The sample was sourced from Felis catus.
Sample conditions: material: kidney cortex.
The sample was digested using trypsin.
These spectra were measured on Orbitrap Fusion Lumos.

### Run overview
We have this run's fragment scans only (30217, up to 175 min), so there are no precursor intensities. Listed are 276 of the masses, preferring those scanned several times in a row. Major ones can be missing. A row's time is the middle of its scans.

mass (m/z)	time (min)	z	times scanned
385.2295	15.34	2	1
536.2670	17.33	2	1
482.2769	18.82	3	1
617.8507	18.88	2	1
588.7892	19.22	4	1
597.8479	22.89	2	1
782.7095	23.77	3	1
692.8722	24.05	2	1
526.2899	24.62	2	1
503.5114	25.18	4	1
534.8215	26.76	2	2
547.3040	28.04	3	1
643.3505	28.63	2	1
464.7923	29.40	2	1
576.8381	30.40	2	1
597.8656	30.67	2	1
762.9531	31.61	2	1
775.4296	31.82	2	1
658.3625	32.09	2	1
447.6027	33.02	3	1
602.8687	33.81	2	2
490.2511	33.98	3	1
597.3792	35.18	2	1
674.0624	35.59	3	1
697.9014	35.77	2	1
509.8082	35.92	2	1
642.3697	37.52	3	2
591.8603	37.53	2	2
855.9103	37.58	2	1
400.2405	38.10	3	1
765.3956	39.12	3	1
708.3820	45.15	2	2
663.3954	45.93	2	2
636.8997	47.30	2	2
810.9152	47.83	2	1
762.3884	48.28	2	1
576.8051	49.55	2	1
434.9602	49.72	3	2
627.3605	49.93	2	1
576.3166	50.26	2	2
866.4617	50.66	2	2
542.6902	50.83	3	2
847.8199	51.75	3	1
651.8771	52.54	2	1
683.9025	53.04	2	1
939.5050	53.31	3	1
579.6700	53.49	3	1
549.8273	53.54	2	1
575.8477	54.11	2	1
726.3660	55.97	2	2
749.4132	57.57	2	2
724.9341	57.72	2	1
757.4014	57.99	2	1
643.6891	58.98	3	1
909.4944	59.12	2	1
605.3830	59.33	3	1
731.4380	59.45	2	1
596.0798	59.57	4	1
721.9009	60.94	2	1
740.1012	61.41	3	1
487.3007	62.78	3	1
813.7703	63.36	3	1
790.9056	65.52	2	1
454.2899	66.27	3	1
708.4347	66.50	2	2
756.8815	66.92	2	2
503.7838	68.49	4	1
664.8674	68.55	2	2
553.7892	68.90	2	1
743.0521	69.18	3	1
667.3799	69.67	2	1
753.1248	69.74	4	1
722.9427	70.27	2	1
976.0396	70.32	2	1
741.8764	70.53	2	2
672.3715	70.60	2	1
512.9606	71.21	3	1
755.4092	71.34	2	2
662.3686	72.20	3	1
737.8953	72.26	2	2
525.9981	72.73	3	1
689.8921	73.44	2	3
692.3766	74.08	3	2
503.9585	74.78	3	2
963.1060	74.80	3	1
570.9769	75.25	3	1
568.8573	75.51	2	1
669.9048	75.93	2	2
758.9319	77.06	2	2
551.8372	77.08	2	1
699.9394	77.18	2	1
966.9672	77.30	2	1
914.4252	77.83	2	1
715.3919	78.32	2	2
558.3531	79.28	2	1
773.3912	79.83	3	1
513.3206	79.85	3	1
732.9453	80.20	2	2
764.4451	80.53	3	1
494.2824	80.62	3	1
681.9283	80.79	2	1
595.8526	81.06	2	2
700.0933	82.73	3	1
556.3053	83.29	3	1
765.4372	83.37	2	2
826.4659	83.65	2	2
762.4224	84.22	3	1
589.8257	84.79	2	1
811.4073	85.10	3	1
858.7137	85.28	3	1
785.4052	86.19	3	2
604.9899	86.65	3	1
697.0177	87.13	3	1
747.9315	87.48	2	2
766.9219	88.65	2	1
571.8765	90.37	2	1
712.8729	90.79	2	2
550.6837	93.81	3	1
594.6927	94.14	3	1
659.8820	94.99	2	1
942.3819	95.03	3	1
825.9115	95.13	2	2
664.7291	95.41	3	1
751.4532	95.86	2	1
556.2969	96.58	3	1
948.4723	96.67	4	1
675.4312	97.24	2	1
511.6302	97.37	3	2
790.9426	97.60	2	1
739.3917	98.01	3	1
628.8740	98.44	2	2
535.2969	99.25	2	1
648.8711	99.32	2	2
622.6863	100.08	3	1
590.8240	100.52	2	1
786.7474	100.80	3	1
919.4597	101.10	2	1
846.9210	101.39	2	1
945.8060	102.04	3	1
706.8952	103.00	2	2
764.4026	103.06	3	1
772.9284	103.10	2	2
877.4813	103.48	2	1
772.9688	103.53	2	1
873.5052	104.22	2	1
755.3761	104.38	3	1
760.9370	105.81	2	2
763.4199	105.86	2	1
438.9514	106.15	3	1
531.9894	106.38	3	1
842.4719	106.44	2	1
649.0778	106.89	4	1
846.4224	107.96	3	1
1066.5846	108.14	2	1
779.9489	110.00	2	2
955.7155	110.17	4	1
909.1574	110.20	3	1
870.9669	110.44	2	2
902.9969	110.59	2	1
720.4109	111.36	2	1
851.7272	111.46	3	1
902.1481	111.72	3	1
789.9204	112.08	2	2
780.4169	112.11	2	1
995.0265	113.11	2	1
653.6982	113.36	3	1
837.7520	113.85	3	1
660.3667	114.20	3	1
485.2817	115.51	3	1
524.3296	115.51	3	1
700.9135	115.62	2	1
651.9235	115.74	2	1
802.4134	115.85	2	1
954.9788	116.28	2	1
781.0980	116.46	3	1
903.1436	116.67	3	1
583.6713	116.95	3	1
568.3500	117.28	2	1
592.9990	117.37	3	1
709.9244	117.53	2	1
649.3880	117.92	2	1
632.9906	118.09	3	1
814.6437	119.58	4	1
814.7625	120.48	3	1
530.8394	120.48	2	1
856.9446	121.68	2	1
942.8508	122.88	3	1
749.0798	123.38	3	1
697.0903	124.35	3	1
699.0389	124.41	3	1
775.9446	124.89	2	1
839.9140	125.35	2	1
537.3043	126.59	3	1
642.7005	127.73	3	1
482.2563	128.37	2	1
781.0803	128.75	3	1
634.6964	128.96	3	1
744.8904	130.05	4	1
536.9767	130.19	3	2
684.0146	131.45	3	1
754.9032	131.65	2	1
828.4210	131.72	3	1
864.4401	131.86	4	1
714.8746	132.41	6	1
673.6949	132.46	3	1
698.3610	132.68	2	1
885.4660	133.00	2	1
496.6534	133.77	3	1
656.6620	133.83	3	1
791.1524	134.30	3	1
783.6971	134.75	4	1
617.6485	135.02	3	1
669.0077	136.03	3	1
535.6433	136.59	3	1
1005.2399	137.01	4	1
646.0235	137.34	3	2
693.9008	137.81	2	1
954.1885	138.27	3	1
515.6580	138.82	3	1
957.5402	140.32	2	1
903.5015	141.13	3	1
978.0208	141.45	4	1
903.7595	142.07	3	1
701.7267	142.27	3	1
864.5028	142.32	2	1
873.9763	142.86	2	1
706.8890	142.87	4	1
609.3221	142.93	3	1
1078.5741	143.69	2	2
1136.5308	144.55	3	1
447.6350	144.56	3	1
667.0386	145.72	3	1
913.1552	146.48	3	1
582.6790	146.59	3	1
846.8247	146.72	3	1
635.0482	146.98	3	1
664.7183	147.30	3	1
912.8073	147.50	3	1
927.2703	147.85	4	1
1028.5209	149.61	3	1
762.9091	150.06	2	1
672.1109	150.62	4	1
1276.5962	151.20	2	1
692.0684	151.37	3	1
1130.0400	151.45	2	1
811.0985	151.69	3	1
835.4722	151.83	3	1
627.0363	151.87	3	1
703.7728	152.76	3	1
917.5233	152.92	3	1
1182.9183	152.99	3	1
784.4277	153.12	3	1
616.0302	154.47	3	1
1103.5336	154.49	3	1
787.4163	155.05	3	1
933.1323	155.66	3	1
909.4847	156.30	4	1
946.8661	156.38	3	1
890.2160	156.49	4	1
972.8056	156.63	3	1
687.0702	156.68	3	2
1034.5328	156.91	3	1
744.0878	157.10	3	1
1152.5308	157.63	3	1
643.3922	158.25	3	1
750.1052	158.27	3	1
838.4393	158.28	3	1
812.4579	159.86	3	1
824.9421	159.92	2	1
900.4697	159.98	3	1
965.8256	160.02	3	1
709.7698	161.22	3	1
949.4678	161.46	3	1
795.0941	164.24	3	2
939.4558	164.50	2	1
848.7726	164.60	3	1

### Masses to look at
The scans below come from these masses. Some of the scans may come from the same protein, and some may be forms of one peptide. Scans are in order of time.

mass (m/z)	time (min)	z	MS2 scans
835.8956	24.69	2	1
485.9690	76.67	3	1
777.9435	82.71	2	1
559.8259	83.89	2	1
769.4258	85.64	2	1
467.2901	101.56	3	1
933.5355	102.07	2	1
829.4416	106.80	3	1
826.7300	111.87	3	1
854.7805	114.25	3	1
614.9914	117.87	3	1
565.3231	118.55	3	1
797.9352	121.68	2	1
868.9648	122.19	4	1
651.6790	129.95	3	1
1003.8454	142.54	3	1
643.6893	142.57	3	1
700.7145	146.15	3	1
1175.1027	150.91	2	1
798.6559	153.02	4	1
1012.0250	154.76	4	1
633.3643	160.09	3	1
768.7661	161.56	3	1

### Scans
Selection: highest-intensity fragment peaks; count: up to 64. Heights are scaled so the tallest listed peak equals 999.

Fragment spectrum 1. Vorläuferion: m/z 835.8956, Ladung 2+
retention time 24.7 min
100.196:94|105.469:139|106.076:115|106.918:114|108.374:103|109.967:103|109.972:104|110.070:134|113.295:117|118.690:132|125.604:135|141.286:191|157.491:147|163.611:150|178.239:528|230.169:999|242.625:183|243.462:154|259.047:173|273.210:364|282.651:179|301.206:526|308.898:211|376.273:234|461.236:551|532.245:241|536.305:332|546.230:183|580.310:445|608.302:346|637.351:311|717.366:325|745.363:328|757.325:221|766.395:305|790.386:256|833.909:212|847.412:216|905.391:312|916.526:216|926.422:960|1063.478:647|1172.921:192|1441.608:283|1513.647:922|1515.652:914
Peptide matches:
* (+229.16)-AC(+57.02)FHC(+57.02)ETC(+57.02)K(+229.16) 0.99
Labelled peaks:
  110.07 Imm-H
  230.17 cleaved tag
  273.21 a1
  301.21 b1
  376.27 y1
  461.24 b2
  532.25 y6^2
  536.31 y2
  580.31 a3
  608.30 b3
  637.35 y3
  717.37 a4
  745.36 b4
  766.40 y4
  905.39 b5
  926.42 y5
  1063.48 y6

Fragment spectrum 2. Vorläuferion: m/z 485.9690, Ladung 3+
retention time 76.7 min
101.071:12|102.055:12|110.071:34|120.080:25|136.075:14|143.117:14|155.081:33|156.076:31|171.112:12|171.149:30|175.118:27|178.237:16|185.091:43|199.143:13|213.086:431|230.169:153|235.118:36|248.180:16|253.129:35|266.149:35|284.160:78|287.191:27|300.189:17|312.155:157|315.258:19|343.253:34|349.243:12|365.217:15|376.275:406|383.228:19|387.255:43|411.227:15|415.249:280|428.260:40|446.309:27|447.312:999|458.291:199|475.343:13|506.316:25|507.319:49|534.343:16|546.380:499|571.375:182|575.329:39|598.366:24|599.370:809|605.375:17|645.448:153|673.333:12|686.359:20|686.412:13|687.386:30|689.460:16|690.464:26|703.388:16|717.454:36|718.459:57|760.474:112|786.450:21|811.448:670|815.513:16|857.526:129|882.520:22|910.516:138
Peptide matches:
* (+229.16)-GQALPDVVAK(+229.16) 0.99
Labelled peaks:
  101.07 Imm-Q
  143.12 int. VA-CO
  171.11 int. VA
  171.15 int. VV-CO
  185.09 int. PD-CO
  199.14 int. VV
  213.09 int. PD
  230.17 cleaved tag
  287.19 b1
  312.16 int. PDV
  376.28 y1
  387.26 a2
  415.25 b2
  447.31 y2
  458.29 a3
  546.38 y3
  571.38 a4
  599.37 b4
  645.45 y4
  760.47 y5
  811.45 b6
  857.53 y6
  882.52 a7
  910.52 b7

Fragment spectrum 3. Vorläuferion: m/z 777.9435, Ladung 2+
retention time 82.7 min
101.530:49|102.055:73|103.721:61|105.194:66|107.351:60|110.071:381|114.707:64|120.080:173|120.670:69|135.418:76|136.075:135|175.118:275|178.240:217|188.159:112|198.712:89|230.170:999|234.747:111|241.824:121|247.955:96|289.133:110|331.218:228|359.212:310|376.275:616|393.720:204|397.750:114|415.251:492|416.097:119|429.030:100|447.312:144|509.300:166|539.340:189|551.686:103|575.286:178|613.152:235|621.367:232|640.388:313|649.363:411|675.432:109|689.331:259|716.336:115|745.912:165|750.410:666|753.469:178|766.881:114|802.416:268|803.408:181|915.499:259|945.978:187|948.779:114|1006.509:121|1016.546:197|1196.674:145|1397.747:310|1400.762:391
Peptide matches:
* (+229.16)-ESENLLTYK(+229.16) 0.99
Labelled peaks:
  102.06 Imm-E
  136.08 Imm-Y
  230.17 cleaved tag
  331.22 a1
  359.21 b1
  376.28 y1
  539.34 y2
  575.29 b3
  640.39 y3
  689.33 b4
  753.47 y4
  802.42 b5
  915.50 b6
  1016.55 b7
  1196.67 y8

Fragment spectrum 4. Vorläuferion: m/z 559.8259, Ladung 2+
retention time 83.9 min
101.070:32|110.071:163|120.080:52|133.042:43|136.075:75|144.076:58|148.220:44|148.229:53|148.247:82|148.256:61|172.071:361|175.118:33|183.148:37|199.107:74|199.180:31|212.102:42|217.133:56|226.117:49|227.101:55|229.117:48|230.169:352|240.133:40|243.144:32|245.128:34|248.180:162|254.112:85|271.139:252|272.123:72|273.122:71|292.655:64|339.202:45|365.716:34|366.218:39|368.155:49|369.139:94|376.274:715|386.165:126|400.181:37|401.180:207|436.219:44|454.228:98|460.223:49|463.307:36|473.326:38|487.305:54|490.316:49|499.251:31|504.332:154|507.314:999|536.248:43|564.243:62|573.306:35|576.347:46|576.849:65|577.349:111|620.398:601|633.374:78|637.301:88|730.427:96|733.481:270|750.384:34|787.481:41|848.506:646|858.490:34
Peptide matches:
* NGVDLLMK(+229.16) 0.99
Labelled peaks:
  144.08 a2
  172.07 b2
  229.12 int. DL
  230.17 cleaved tag
  243.14 a3
  254.11 b3-NH3
  271.14 b3
  272.12 int. GVD
  368.16 b4-H2O
  369.14 b4-NH3
  376.27 y1
  386.17 b4
  499.25 b5
  507.31 y2
  620.40 y3
  733.48 y4
  848.51 y5

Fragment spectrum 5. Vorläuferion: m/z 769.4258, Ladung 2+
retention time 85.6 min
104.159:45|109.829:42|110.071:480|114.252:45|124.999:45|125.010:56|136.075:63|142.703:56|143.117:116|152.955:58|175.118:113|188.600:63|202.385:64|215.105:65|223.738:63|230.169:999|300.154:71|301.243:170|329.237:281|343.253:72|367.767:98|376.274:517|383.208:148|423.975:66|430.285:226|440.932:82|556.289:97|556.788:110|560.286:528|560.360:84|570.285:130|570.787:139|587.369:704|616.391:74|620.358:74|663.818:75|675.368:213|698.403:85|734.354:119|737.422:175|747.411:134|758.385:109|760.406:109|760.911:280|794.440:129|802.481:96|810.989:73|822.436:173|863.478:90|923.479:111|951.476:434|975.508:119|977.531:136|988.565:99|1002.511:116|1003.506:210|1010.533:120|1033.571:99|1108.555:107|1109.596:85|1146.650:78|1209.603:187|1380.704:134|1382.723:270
Peptide matches:
* (+229.16)-VTMNFEPNK(+229.16) 0.99
Labelled peaks:
  230.17 cleaved tag
  301.24 a1
  329.24 b1
  376.27 y1
  430.29 b2
  587.37 y3
  675.37 b4
  698.40 y4-H2O
  760.91 precursor-NH3^2
  794.44 a5
  822.44 b5
  863.48 y5
  923.48 a6
  951.48 b6
  977.53 y6
  1108.56 y7
  1209.60 y8

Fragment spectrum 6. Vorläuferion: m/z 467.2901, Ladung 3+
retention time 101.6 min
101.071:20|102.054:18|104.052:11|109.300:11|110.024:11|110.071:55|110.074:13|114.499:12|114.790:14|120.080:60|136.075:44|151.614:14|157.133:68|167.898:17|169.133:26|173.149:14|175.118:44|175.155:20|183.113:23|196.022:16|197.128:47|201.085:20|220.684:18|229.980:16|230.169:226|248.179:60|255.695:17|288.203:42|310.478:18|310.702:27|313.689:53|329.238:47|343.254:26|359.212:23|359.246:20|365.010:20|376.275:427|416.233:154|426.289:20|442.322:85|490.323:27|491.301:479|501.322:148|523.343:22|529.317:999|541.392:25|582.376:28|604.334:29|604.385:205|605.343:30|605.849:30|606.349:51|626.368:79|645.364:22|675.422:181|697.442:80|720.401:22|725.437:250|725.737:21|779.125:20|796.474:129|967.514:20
Peptide matches:
* (+229.16)-EGLPVALDK(+229.16) 0.99
Labelled peaks:
  102.05 Imm-E
  169.13 int. PV-CO
  197.13 int. PV
  230.17 cleaved tag
  359.21 b1
  359.25 y1-NH3
  376.28 y1
  416.23 b2
  491.30 y2
  501.32 a3
  529.32 b3
  604.39 y3
  626.37 b4
  675.42 y4
  697.44 a5
  725.44 b5
  796.47 b6

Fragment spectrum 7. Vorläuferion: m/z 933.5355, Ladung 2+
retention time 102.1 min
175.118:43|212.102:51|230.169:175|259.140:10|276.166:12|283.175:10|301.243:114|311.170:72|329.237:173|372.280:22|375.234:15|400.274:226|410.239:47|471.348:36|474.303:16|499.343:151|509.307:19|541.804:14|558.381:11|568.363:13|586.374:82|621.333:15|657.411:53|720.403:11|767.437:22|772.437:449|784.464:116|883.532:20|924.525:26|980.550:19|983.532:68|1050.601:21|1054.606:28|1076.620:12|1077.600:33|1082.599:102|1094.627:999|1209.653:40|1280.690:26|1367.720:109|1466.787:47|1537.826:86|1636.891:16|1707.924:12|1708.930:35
Peptide matches:
* (+229.16)-VAVSADPNVPNVVVTR 0.99
Labelled peaks:
  175.12 y1
  212.10 int. PN
  230.17 cleaved tag
  259.14 y2-NH3
  276.17 y2
  301.24 a1
  311.17 int. PNV
  329.24 b1
  372.28 a2
  375.23 y3
  400.27 b2
  410.24 int. VPNV
  471.35 a3
  474.30 y4
  499.34 b3
  509.31 int. PNVVV
  558.38 a4
  568.36 b4-H2O
  586.37 b4
  621.33 int. PNVPNV
  657.41 b5
  767.44 y7-NH3
  772.44 b6
  784.46 y7
  883.53 y8
  924.53 precursor-H2O^2
  980.55 y9-NH3
  983.53 b8
  1054.61 a9
  1076.62 y10-H2O
  1077.60 y10-NH3
  1082.60 b9
  1094.63 y10
  1209.65 y11
  1280.69 y12
  1367.72 y13
  1466.79 y14
  1537.83 y15

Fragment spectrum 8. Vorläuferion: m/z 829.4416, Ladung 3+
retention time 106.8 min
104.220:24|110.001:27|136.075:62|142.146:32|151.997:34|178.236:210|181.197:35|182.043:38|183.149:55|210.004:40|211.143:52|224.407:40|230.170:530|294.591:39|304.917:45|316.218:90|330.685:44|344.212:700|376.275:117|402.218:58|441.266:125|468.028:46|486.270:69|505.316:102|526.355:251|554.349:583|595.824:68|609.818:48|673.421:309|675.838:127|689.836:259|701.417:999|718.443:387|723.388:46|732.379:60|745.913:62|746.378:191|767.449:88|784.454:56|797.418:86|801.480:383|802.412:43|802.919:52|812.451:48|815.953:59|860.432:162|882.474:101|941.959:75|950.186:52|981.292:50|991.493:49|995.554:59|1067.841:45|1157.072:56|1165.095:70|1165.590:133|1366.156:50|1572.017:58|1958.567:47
Peptide matches:
* (+229.16)-GDNK(+229.16)ESEC(+57.02)IIDYVEK(+229.16) 0.99
Labelled peaks:
  136.08 Imm-Y
  230.17 cleaved tag
  376.28 y1
  402.22 b2
  505.32 y2
  609.82 b7^2
  689.84 b8^2
  746.38 b9^2
  767.45 y4
  802.92 b10^2
  860.43 b11^2
  882.47 y5
  941.96 b12^2
  991.49 b13^2
  995.55 y6

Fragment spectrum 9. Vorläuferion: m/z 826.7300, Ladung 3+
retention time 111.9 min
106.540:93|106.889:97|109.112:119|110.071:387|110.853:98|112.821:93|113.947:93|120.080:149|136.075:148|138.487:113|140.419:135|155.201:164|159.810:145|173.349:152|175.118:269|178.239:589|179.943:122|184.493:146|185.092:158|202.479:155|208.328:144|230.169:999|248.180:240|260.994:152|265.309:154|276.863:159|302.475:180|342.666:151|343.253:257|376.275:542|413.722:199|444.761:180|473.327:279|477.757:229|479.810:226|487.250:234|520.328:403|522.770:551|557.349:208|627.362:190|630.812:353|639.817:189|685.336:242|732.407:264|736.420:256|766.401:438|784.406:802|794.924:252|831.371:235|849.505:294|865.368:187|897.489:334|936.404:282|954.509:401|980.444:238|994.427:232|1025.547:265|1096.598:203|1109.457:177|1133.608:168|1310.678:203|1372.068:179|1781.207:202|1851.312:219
Peptide matches:
* (+229.16)-YYEVLGAAATTDYNNNQEGR 0.99
Labelled peaks:
  136.08 Imm-Y
  175.12 y1
  230.17 cleaved tag
  685.34 b3
  766.40 b4-H2O
  784.41 b4
  831.37 y7
  897.49 b5
  954.51 b6
  994.43 y8
  1025.55 b7
  1109.46 y9

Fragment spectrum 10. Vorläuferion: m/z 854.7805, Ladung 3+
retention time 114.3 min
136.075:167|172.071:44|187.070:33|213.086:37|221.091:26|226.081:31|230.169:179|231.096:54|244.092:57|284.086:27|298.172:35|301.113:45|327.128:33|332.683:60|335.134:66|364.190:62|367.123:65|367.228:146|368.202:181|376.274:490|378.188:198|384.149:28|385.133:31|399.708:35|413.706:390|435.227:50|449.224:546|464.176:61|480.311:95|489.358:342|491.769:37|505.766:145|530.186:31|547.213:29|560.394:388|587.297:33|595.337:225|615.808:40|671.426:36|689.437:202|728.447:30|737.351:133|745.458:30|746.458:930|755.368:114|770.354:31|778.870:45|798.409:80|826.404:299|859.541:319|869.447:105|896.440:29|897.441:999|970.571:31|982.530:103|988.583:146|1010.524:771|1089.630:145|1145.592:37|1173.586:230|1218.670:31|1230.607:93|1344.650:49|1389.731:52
Peptide matches:
* (+229.16)-HIDC(+57.02)AAIYGNETEIGEALK(+229.16) 0.99
Labelled peaks:
  136.08 Imm-Y
  172.07 int. GN
  187.07 int. GE
  213.09 int. ET-H2O
  221.09 int. YG
  226.08 int. NE-H2O
  230.17 cleaved tag
  231.10 int. ET
  244.09 int. NE
  298.17 b3^2
  301.11 int. GNE
  335.13 int. YGN
  367.23 b1
  376.27 y1
  378.19 b4^2
  413.71 b5^2
  449.22 b6^2
  464.18 int. YGNE
  480.31 b2
  489.36 y2
  505.77 b7^2
  560.39 y3
  587.30 b8^2
  595.34 b3
  615.81 b9^2
  671.43 y4-H2O
  689.44 y4
  728.45 y5-H2O
  737.35 b11^2
  746.46 y5
  755.37 b4
  778.87 b12-H2O^2
  798.41 a5
  826.40 b5
  859.54 y6
  869.45 a6
  897.44 b6
  970.57 y7-H2O
  982.53 a7
  988.58 y7
  1010.52 b7
  1089.63 y8
  1145.59 a8
  1173.59 b8
  1218.67 y9
  1230.61 b9
  1344.65 b10
  1389.73 y11

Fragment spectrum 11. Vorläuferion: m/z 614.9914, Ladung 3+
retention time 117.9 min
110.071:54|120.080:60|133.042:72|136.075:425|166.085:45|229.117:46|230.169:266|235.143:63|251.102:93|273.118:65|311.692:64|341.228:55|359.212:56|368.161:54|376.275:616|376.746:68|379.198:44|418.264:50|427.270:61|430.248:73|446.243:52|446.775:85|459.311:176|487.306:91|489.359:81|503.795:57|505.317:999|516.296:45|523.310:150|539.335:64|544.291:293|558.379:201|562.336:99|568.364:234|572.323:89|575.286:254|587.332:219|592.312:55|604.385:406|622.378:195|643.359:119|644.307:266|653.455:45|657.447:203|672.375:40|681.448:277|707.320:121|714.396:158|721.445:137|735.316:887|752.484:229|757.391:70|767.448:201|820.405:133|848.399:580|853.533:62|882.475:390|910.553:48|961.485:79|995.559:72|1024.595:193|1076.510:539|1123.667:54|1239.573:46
Against scan 8, the neutral mass is about 643.35 Da lighter. Recurring here: that scan's y1, y2, y4, y5 and y6.
Peptide matches:
* (+229.16)-ESEC(+57.02)IIDYVEK(+229.16) 0.99
Labelled peaks:
  133.04 Imm-C(cam)
  136.08 Imm-Y
  229.12 int. ID
  230.17 cleaved tag
  359.21 b1
  376.28 y1
  446.24 b2
  487.31 y2-H2O
  505.32 y2
  575.29 b3
  604.39 y3
  707.32 a4
  735.32 b4
  767.45 y4
  820.41 a5
  848.40 b5
  882.48 y5
  961.49 b6
  995.56 y6
  1076.51 b7
  1239.57 b8

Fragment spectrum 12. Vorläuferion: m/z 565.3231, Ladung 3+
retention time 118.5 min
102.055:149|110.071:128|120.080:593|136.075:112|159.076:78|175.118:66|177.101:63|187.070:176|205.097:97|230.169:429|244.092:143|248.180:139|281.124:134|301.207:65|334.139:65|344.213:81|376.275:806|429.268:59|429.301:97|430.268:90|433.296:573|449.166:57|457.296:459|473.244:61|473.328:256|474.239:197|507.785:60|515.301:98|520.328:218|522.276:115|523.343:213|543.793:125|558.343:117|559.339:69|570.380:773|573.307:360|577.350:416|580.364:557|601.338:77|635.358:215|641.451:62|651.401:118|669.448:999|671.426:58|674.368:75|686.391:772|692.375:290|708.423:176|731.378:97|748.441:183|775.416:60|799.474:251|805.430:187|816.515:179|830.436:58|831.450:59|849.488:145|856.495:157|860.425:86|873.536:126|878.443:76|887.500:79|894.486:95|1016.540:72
Peptide matches:
* (+229.16)-NILVFGEDGSGK(+229.16) 0.99
Labelled peaks:
  102.06 Imm-E
  120.08 Imm-F
  159.08 int. GE-CO
  177.10 int. FG-CO
  187.07 int. GE
  205.10 int. FG
  230.17 cleaved tag
  334.14 int. FGE
  344.21 b1
  376.28 y1
  429.30 a2
  433.30 y2
  449.17 int. FGED
  457.30 b2
  520.33 y3
  559.34 y4-H2O
  570.38 b3
  577.35 y4
  641.45 a4
  669.45 b4
  674.37 y5-H2O
  692.38 y5
  816.52 b5
  860.43 y7-H2O
  873.54 b6
  878.44 y7

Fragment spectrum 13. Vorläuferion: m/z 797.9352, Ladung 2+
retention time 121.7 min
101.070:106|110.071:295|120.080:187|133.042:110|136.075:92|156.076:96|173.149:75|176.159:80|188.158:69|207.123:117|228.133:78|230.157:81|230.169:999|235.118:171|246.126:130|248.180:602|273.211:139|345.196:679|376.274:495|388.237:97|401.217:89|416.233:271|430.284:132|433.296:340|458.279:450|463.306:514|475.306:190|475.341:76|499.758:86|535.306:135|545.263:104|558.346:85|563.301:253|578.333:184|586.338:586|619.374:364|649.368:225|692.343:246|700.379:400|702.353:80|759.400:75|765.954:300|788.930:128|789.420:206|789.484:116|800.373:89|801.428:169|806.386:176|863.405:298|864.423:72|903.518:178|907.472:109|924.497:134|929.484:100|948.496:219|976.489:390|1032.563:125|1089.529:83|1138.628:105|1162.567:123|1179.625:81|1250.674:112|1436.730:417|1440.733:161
Peptide matches:
* (+229.16)-DAFENGLWGK(+229.16) 0.99
Labelled peaks:
  120.08 Imm-F
  230.17 cleaved tag
  345.20 b1
  376.27 y1
  388.24 a2
  416.23 b2
  433.30 y2
  535.31 a3
  563.30 b3
  619.37 y3
  692.34 b4
  788.93 precursor-H2O^2
  789.42 precursor-NH3^2
  789.48 y5
  806.39 b5
  863.41 b6
  903.52 y6
  948.50 a7
  976.49 b7
  1032.56 y7
  1162.57 b8
  1179.63 y8
  1250.67 y9

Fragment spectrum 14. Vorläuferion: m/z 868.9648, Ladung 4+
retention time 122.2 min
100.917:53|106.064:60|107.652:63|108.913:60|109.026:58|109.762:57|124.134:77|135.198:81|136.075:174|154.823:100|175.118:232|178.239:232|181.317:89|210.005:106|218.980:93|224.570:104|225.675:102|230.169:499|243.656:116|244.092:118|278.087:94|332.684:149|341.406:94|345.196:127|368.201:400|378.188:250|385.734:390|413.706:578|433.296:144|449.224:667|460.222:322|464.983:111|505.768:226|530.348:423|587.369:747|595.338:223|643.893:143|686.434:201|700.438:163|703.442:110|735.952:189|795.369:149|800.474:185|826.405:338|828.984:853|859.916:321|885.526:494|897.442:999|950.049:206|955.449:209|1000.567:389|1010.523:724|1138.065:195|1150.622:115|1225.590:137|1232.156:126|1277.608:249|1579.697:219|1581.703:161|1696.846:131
Compared with scan 10, the neutral mass is about 910.51 Da heavier. The peaks in common include scan 10's b3, b4^2, b5, b5^2, b6, b6^2, b7 and b7^2.
Peptide matches:
* (+229.16)-HIDC(+57.02)AAIYGNETEIGEALK(+229.16)ENVGPGK(+229.16) 0.99
Labelled peaks:
  136.08 Imm-Y
  230.17 cleaved tag
  244.09 int. NE
  378.19 b4^2
  413.71 b5^2
  433.30 y2
  449.22 b6^2
  505.77 b7^2
  530.35 y3
  587.37 y4
  595.34 b3
  643.89 y8^2
  686.43 y5
  700.44 y9^2
  735.95 y10^2
  800.47 y6
  826.41 b5
  828.98 y12^2
  885.53 y13^2
  897.44 b6
  950.05 y14^2
  1000.57 y15^2
  1010.52 b7
  1150.62 y18^2
  1232.16 y19^2

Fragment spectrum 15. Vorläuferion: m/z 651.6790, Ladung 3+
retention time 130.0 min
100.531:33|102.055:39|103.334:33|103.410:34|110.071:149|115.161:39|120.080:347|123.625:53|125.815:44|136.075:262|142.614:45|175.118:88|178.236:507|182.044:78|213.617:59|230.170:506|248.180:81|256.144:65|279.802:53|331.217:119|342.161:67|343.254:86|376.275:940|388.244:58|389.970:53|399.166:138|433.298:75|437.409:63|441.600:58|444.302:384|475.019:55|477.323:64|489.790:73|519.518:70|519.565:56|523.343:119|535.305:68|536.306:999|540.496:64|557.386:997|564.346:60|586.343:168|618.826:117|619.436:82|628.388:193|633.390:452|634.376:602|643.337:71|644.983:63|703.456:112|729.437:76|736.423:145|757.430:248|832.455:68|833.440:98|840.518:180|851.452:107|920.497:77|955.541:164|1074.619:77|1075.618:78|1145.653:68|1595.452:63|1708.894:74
Peptide matches:
* (+229.16)-TILPWDM(+15.99)DTVC(+57.02)K(+229.16) 0.99
Labelled peaks:
  230.17 cleaved tag
  331.22 b1
  376.28 y1
  399.17 int. PWD
  444.30 b2
  536.31 y2
  557.39 b3
  736.42 y4
  833.44 y5-H2O
  840.52 b5
  851.45 y5
  955.54 b6

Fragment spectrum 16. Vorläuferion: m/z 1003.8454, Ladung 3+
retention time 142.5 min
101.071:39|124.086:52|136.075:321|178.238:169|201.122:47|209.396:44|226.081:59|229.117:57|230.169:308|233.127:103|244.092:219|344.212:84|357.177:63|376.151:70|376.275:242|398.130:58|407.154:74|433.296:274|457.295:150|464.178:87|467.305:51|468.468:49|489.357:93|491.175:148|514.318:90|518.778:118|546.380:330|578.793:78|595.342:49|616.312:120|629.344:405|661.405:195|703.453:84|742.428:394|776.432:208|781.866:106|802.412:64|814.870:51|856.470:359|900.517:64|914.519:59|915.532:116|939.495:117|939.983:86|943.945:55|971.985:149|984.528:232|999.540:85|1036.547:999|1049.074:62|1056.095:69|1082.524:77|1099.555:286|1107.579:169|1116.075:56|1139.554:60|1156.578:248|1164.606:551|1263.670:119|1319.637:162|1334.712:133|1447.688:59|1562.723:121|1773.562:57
Peptide matches:
* (+229.16)-NIGDINQDGYQDIAVGAPYDDLGK(+229.16) 0.99
Labelled peaks:
  101.07 Imm-Q
  136.08 Imm-Y
  201.12 int. DI-CO
  229.12 int. DI
  230.17 cleaved tag
  244.09 int. QD
  344.21 b1
  357.18 int. QDI
  376.15 int. PYD
  376.28 y1
  407.15 int. YQD
  433.30 y2
  457.30 b2
  464.18 int. QDGY
  491.18 int. PYDD
  514.32 b3
  518.78 y7^2
  546.38 y3
  629.34 b4
  661.41 y4
  742.43 b5
  776.43 y5
  856.47 b6
  939.50 y6
  984.53 b7
  1036.55 y7
  1082.52 b8-NH3
  1099.56 b8
  1107.58 y8
  1139.55 b9-NH3
  1156.58 b9
  1164.61 y9
  1263.67 y10
  1319.64 b10
  1334.71 y11
  1447.69 b11
  1562.72 b12
Further peaks fit a co-eluting peptide: (+229.16)-GDVDVSVPDVEGEIK(+229.16)VPDVDIK(+229.16) (3+, m/z 1004.56): y2 489.36, b4 616.31, y4 703.45, b6 802.41, y6 915.53

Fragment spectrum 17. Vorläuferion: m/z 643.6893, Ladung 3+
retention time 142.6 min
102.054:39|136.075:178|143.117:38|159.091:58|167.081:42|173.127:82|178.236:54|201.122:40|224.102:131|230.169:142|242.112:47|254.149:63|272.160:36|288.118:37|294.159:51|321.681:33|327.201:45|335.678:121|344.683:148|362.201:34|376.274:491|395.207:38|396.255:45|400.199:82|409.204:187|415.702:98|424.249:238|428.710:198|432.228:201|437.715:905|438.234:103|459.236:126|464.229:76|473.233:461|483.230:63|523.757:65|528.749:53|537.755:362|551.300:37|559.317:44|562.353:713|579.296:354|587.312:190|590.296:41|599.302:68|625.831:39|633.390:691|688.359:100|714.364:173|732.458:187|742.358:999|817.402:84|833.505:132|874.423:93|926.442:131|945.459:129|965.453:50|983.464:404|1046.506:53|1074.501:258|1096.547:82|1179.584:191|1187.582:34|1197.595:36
Peptide matches:
* (+229.16)-SDFYPSGLTVAWK(+229.16) 0.99
Labelled peaks:
  136.08 Imm-Y
  159.09 Imm-W
  173.13 int. TV-CO
  201.12 int. TV
  224.10 int. PSG-H2O
  230.17 cleaved tag
  242.11 int. PSG
  254.15 int. GLT-H2O
  272.16 int. GLT
  376.27 y1
  432.23 b2
  551.30 a3
  562.35 y2
  579.30 b3
  633.39 y3
  714.36 a4
  732.46 y4
  742.36 b4
  833.51 y5
  926.44 b6
  965.45 b7-H2O
  983.46 b7
  1096.55 b8
  1179.58 b9-H2O
  1197.60 b9

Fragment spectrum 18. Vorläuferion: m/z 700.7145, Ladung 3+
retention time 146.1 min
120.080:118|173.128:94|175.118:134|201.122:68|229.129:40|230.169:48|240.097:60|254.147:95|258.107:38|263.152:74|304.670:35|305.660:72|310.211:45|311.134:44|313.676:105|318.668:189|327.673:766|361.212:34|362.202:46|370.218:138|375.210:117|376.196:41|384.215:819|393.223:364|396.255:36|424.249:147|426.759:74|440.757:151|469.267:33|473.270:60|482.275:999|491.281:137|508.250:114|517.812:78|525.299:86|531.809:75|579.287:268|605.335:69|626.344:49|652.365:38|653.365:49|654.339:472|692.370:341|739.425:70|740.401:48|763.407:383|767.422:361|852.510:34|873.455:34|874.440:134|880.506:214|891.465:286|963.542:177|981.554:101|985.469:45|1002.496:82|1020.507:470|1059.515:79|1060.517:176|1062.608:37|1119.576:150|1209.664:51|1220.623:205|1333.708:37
Peptide matches:
* (+229.16)-GHTELLTVEQALADFAR 0.99
Labelled peaks:
  120.08 Imm-F
  173.13 int. TV-CO
  175.12 y1
  201.12 int. TV
  229.13 y2-NH3
  230.17 cleaved tag
  240.10 int. EQ-H2O
  254.15 b3-H2O^2
  258.11 int. EQ
  263.15 b3^2
  318.67 b4-H2O^2
  327.67 b4^2
  375.21 b5-H2O^2
  376.20 y3-NH3
  384.22 b5^2
  393.22 y3
  396.26 a2
  424.25 b2
  440.76 b6^2
  482.28 b7-H2O^2
  491.28 b7^2
  508.25 y4
  525.30 b3
  531.81 b8-H2O^2
  579.29 y5
  605.34 b9^2
  626.34 a4
  654.34 b4
  692.37 y6
  739.43 a5
  763.41 y7
  767.42 b5
  852.51 a6
  873.46 y8-H2O
  874.44 y8-NH3
  880.51 b6
  891.47 y8
  963.54 b7-H2O
  981.55 b7
  1002.50 y9-H2O
  1020.51 y9
  1062.61 b8-H2O
  1119.58 y10
  1209.66 b9
  1220.62 y11
  1333.71 y12

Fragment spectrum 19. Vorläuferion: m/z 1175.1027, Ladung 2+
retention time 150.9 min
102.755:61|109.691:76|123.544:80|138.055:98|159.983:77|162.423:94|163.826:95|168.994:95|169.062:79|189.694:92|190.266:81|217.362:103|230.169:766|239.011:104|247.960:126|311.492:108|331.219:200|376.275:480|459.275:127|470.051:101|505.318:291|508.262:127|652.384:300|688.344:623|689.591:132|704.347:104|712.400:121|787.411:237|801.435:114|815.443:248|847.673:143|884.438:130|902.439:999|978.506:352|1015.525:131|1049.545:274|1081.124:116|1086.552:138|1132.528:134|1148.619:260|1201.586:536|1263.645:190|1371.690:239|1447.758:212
Peptide matches:
* (+229.16)-TQNDVDIADVAYYFEK(+229.16) 0.99
Labelled peaks:
  230.17 cleaved tag
  331.22 b1
  376.28 y1
  459.28 b2
  505.32 y2
  652.38 y3
  688.34 b4
  787.41 b5
  815.44 y4
  884.44 b6-H2O
  902.44 b6
  978.51 y5
  1015.53 b7
  1049.55 y6
  1086.55 b8
  1148.62 y7
  1201.59 b9
  1263.65 y8
  1371.69 b11
  1447.76 y10

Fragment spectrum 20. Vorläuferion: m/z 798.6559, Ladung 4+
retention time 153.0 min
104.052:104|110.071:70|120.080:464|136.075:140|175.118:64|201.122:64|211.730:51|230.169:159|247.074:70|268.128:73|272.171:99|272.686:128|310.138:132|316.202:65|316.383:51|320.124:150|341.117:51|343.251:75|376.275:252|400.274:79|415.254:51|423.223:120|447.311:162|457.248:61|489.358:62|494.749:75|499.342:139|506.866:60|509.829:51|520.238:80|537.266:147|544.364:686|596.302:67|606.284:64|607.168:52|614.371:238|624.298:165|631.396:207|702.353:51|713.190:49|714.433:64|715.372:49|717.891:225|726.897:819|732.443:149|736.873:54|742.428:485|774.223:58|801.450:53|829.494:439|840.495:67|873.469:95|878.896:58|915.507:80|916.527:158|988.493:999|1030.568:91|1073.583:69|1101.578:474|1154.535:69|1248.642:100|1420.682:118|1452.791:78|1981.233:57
Peptide matches:
* (+229.16)-LGVDQMDLFGDMSTPPDLNSPTSPAK(+229.16) 0.99
Labelled peaks:
  104.05 Imm-M
  120.08 Imm-F
  230.17 cleaved tag
  247.07 int. MD
  272.69 y3^2
  310.14 int. PPD
  316.20 y4^2
  320.12 int. FGD
  343.25 b1
  376.28 y1
  400.27 b2
  415.25 y6^2
  423.22 int. PPDL
  447.31 y2
  499.34 b3
  537.27 int. PPDLN
  544.36 y3
  614.37 b4
  624.30 int. PPDLNS
  631.40 y4
  714.43 y5-H2O
  717.89 y12-H2O^2
  726.90 y12^2
  732.44 y5
  742.43 b5
  829.49 y6
  873.47 b6
  916.53 y7
  988.49 b7
  1030.57 y8
  1073.58 a8
  1101.58 b8
  1248.64 b9
  1420.68 b11
  1452.79 y12

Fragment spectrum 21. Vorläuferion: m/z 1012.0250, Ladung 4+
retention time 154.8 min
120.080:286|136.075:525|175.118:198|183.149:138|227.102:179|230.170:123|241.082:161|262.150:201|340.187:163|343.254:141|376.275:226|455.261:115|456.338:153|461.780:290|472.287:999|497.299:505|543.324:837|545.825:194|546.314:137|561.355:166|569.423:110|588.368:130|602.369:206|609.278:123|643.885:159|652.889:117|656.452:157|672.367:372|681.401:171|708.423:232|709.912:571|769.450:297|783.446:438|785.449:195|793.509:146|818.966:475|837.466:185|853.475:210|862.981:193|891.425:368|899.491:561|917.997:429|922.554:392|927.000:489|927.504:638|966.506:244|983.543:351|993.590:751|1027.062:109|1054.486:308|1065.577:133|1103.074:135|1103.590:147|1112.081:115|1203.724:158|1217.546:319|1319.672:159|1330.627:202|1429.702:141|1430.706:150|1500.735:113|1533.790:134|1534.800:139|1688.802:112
Peptide matches:
* (+229.16)-LLISHEAPLTGGFASEISSTVQEEC(+57.02)FLNLEAPISR 0.99
Labelled peaks:
  120.08 Imm-F
  175.12 y1
  230.17 cleaved tag
  262.15 y2
  343.25 b1
  455.26 y4-NH3
  456.34 b2
  461.78 b6^2
  472.29 y4
  497.30 b7^2
  543.32 y5
  545.83 b8^2
  569.42 b3
  602.37 b9^2
  643.89 b10-H2O^2
  652.89 b10^2
  656.45 b4
  672.37 y6
  681.40 b11^2
  709.91 b12^2
  783.45 b13^2
  785.45 y7
  793.51 b5
  818.97 b14^2
  853.48 b15-H2O^2
  899.49 y8
  918.00 b16-H2O^2
  922.55 b6
  927.00 b16^2
  927.50 b16^2 M+1
  983.54 b17^2
  993.59 b7
  1027.06 b18^2
  1203.72 b9
  1319.67 y11
  1430.71 y12-H2O
  1688.80 y14-NH3

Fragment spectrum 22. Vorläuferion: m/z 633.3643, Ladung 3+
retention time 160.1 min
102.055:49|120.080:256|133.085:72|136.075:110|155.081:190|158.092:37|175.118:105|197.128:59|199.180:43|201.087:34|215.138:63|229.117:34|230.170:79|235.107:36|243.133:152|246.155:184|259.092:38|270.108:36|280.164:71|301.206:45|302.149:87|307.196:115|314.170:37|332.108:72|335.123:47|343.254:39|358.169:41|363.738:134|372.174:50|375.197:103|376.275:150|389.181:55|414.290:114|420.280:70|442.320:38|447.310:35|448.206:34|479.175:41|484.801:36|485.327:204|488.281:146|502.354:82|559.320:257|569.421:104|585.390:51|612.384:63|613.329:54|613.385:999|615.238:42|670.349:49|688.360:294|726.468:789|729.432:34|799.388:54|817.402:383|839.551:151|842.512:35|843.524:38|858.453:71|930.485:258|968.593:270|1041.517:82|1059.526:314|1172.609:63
Peptide matches:
* (+229.16)-ALAQLLELEEALEAR 0.99
Labelled peaks:
  102.06 Imm-E
  158.09 y1-NH3
  175.12 y1
  201.09 int. EA
  215.14 int. LE-CO
  230.17 cleaved tag
  243.13 int. LE
  246.16 y2
  259.09 int. EE
  280.16 y5^2
  301.21 b1
  314.17 int. EAL
  358.17 y3-NH3
  372.17 int. ELE
  375.20 y3
  414.29 b2
  485.33 b3
  488.28 y4
  559.32 y5
  585.39 a4
  613.39 b4
  670.35 y6-H2O
  688.36 y6
  726.47 b5
  799.39 y7-H2O
  817.40 y7
  839.55 b6
  930.49 y8
  968.59 b7
  1041.52 y9-H2O
  1059.53 y9
  1172.61 y10

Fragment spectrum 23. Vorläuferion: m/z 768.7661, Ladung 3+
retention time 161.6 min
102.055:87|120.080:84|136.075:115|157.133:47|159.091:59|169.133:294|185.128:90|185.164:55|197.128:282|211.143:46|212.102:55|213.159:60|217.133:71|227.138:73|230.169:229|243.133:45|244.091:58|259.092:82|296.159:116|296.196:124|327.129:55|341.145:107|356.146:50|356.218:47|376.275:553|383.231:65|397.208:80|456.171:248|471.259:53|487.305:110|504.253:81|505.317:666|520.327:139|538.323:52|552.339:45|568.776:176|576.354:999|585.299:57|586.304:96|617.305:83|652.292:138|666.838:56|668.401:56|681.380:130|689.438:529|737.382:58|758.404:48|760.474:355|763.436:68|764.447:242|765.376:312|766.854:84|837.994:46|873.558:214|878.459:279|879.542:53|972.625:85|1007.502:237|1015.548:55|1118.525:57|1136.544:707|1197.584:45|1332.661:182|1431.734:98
Peptide matches:
* DPNEPVLLEEPVVLALAEK(+229.16) 0.95
Labelled peaks:
  102.06 Imm-E
  157.13 int. LA-CO
  169.13 int. PV-CO
  185.13 int. LA
  185.16 int. VL-CO
  197.13 int. PV
  212.10 int. PN
  213.16 int. VL
  230.17 cleaved tag
  243.13 int. LE
  244.09 int. NE
  259.09 int. EE
  296.20 int. PVV
  327.13 b3
  341.15 int. PNE
  356.15 int. EEP
  356.22 int. LLE
  376.28 y1
  456.17 b4
  487.31 y2-H2O
  505.32 y2
  552.34 int. PVLLE
  576.35 y3
  652.29 b6
  681.38 int. PVLLEE
  689.44 y4
  737.38 a7
  760.47 y5
  765.38 b7
  873.56 y6
  878.46 b8
  972.63 y7
  1007.50 b9
  1118.53 b10-H2O
  1136.54 b10
  1332.66 b12
  1431.73 b13

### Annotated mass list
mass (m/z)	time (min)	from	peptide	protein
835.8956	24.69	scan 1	(+229.16)-AC(+57.02)FHC(+57.02)ETC(+57.02)K(+229.16)	LASP1
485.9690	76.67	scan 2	(+229.16)-GQALPDVVAK(+229.16)	ALDH1L1
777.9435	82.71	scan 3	(+229.16)-ESENLLTYK(+229.16)	SERHL2
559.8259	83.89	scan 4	NGVDLLMK(+229.16)	ARPC5
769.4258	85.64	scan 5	(+229.16)-VTMNFEPNK(+229.16)	ITGA1
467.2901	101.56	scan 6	(+229.16)-EGLPVALDK(+229.16)	RTRAF
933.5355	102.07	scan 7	(+229.16)-VAVSADPNVPNVVVTR	ARHGDIA
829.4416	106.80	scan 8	(+229.16)-GDNK(+229.16)ESEC(+57.02)IIDYVEK(+229.16)	ALDH1L1
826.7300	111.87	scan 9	(+229.16)-YYEVLGAAATTDYNNNQEGR	BAG6
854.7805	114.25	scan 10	(+229.16)-HIDC(+57.02)AAIYGNETEIGEALK(+229.16)	AKR1A1
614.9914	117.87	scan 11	(+229.16)-ESEC(+57.02)IIDYVEK(+229.16)	ALDH1L1
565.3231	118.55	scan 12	(+229.16)-NILVFGEDGSGK(+229.16)	DYNC1LI2
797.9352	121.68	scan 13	(+229.16)-DAFENGLWGK(+229.16)	ALDH1L1
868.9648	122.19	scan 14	(+229.16)-HIDC(+57.02)AAIYGNETEIGEALK(+229.16)ENVGPGK(+229.16)	AKR1A1
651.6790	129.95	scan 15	(+229.16)-TILPWDM(+15.99)DTVC(+57.02)K(+229.16)	BCKDHB
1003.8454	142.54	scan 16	(+229.16)-NIGDINQDGYQDIAVGAPYDDLGK(+229.16)	ITGA6
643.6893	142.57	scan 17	(+229.16)-SDFYPSGLTVAWK(+229.16)	Ig lambda variable (A0A291NHB8)
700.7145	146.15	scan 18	(+229.16)-GHTELLTVEQALADFAR	DPP7
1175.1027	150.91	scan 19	(+229.16)-TQNDVDIADVAYYFEK(+229.16)	EPCAM
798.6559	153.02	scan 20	(+229.16)-LGVDQMDLFGDMSTPPDLNSPTSPAK(+229.16)	DAB2
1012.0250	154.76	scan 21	(+229.16)-LLISHEAPLTGGFASEISSTVQEEC(+57.02)FLNLEAPISR	BCKDHB
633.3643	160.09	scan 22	(+229.16)-ALAQLLELEEALEAR	CD93
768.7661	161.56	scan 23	DPNEPVLLEEPVVLALAEK(+229.16)	AKR1A1

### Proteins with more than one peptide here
- Scans 2, 8, 11 and 13: 4 peptides of 10-formyltetrahydrofolate dehydrogenase (ALDH1L1, A0ABI7XFW3). These scans cover residues 63-72, 397-411 and 470-479 of its 902 residues.
- Scans 10, 14 and 23: 3 peptides of Aldo-keto reductase family 1 member A1 (AKR1A1, A0ABI8A0B5). These scans cover residues 43-68 and 222-240 of its 325 residues.
- Scans 15 and 21: 2 peptides of 3-methyl-2-oxobutanoate dehydrogenase (2-methylpropanoyl-transferring) (BCKDHB, A0ABI7XGS7). These scans cover residues 342-353 and 361-395 of its 428 residues.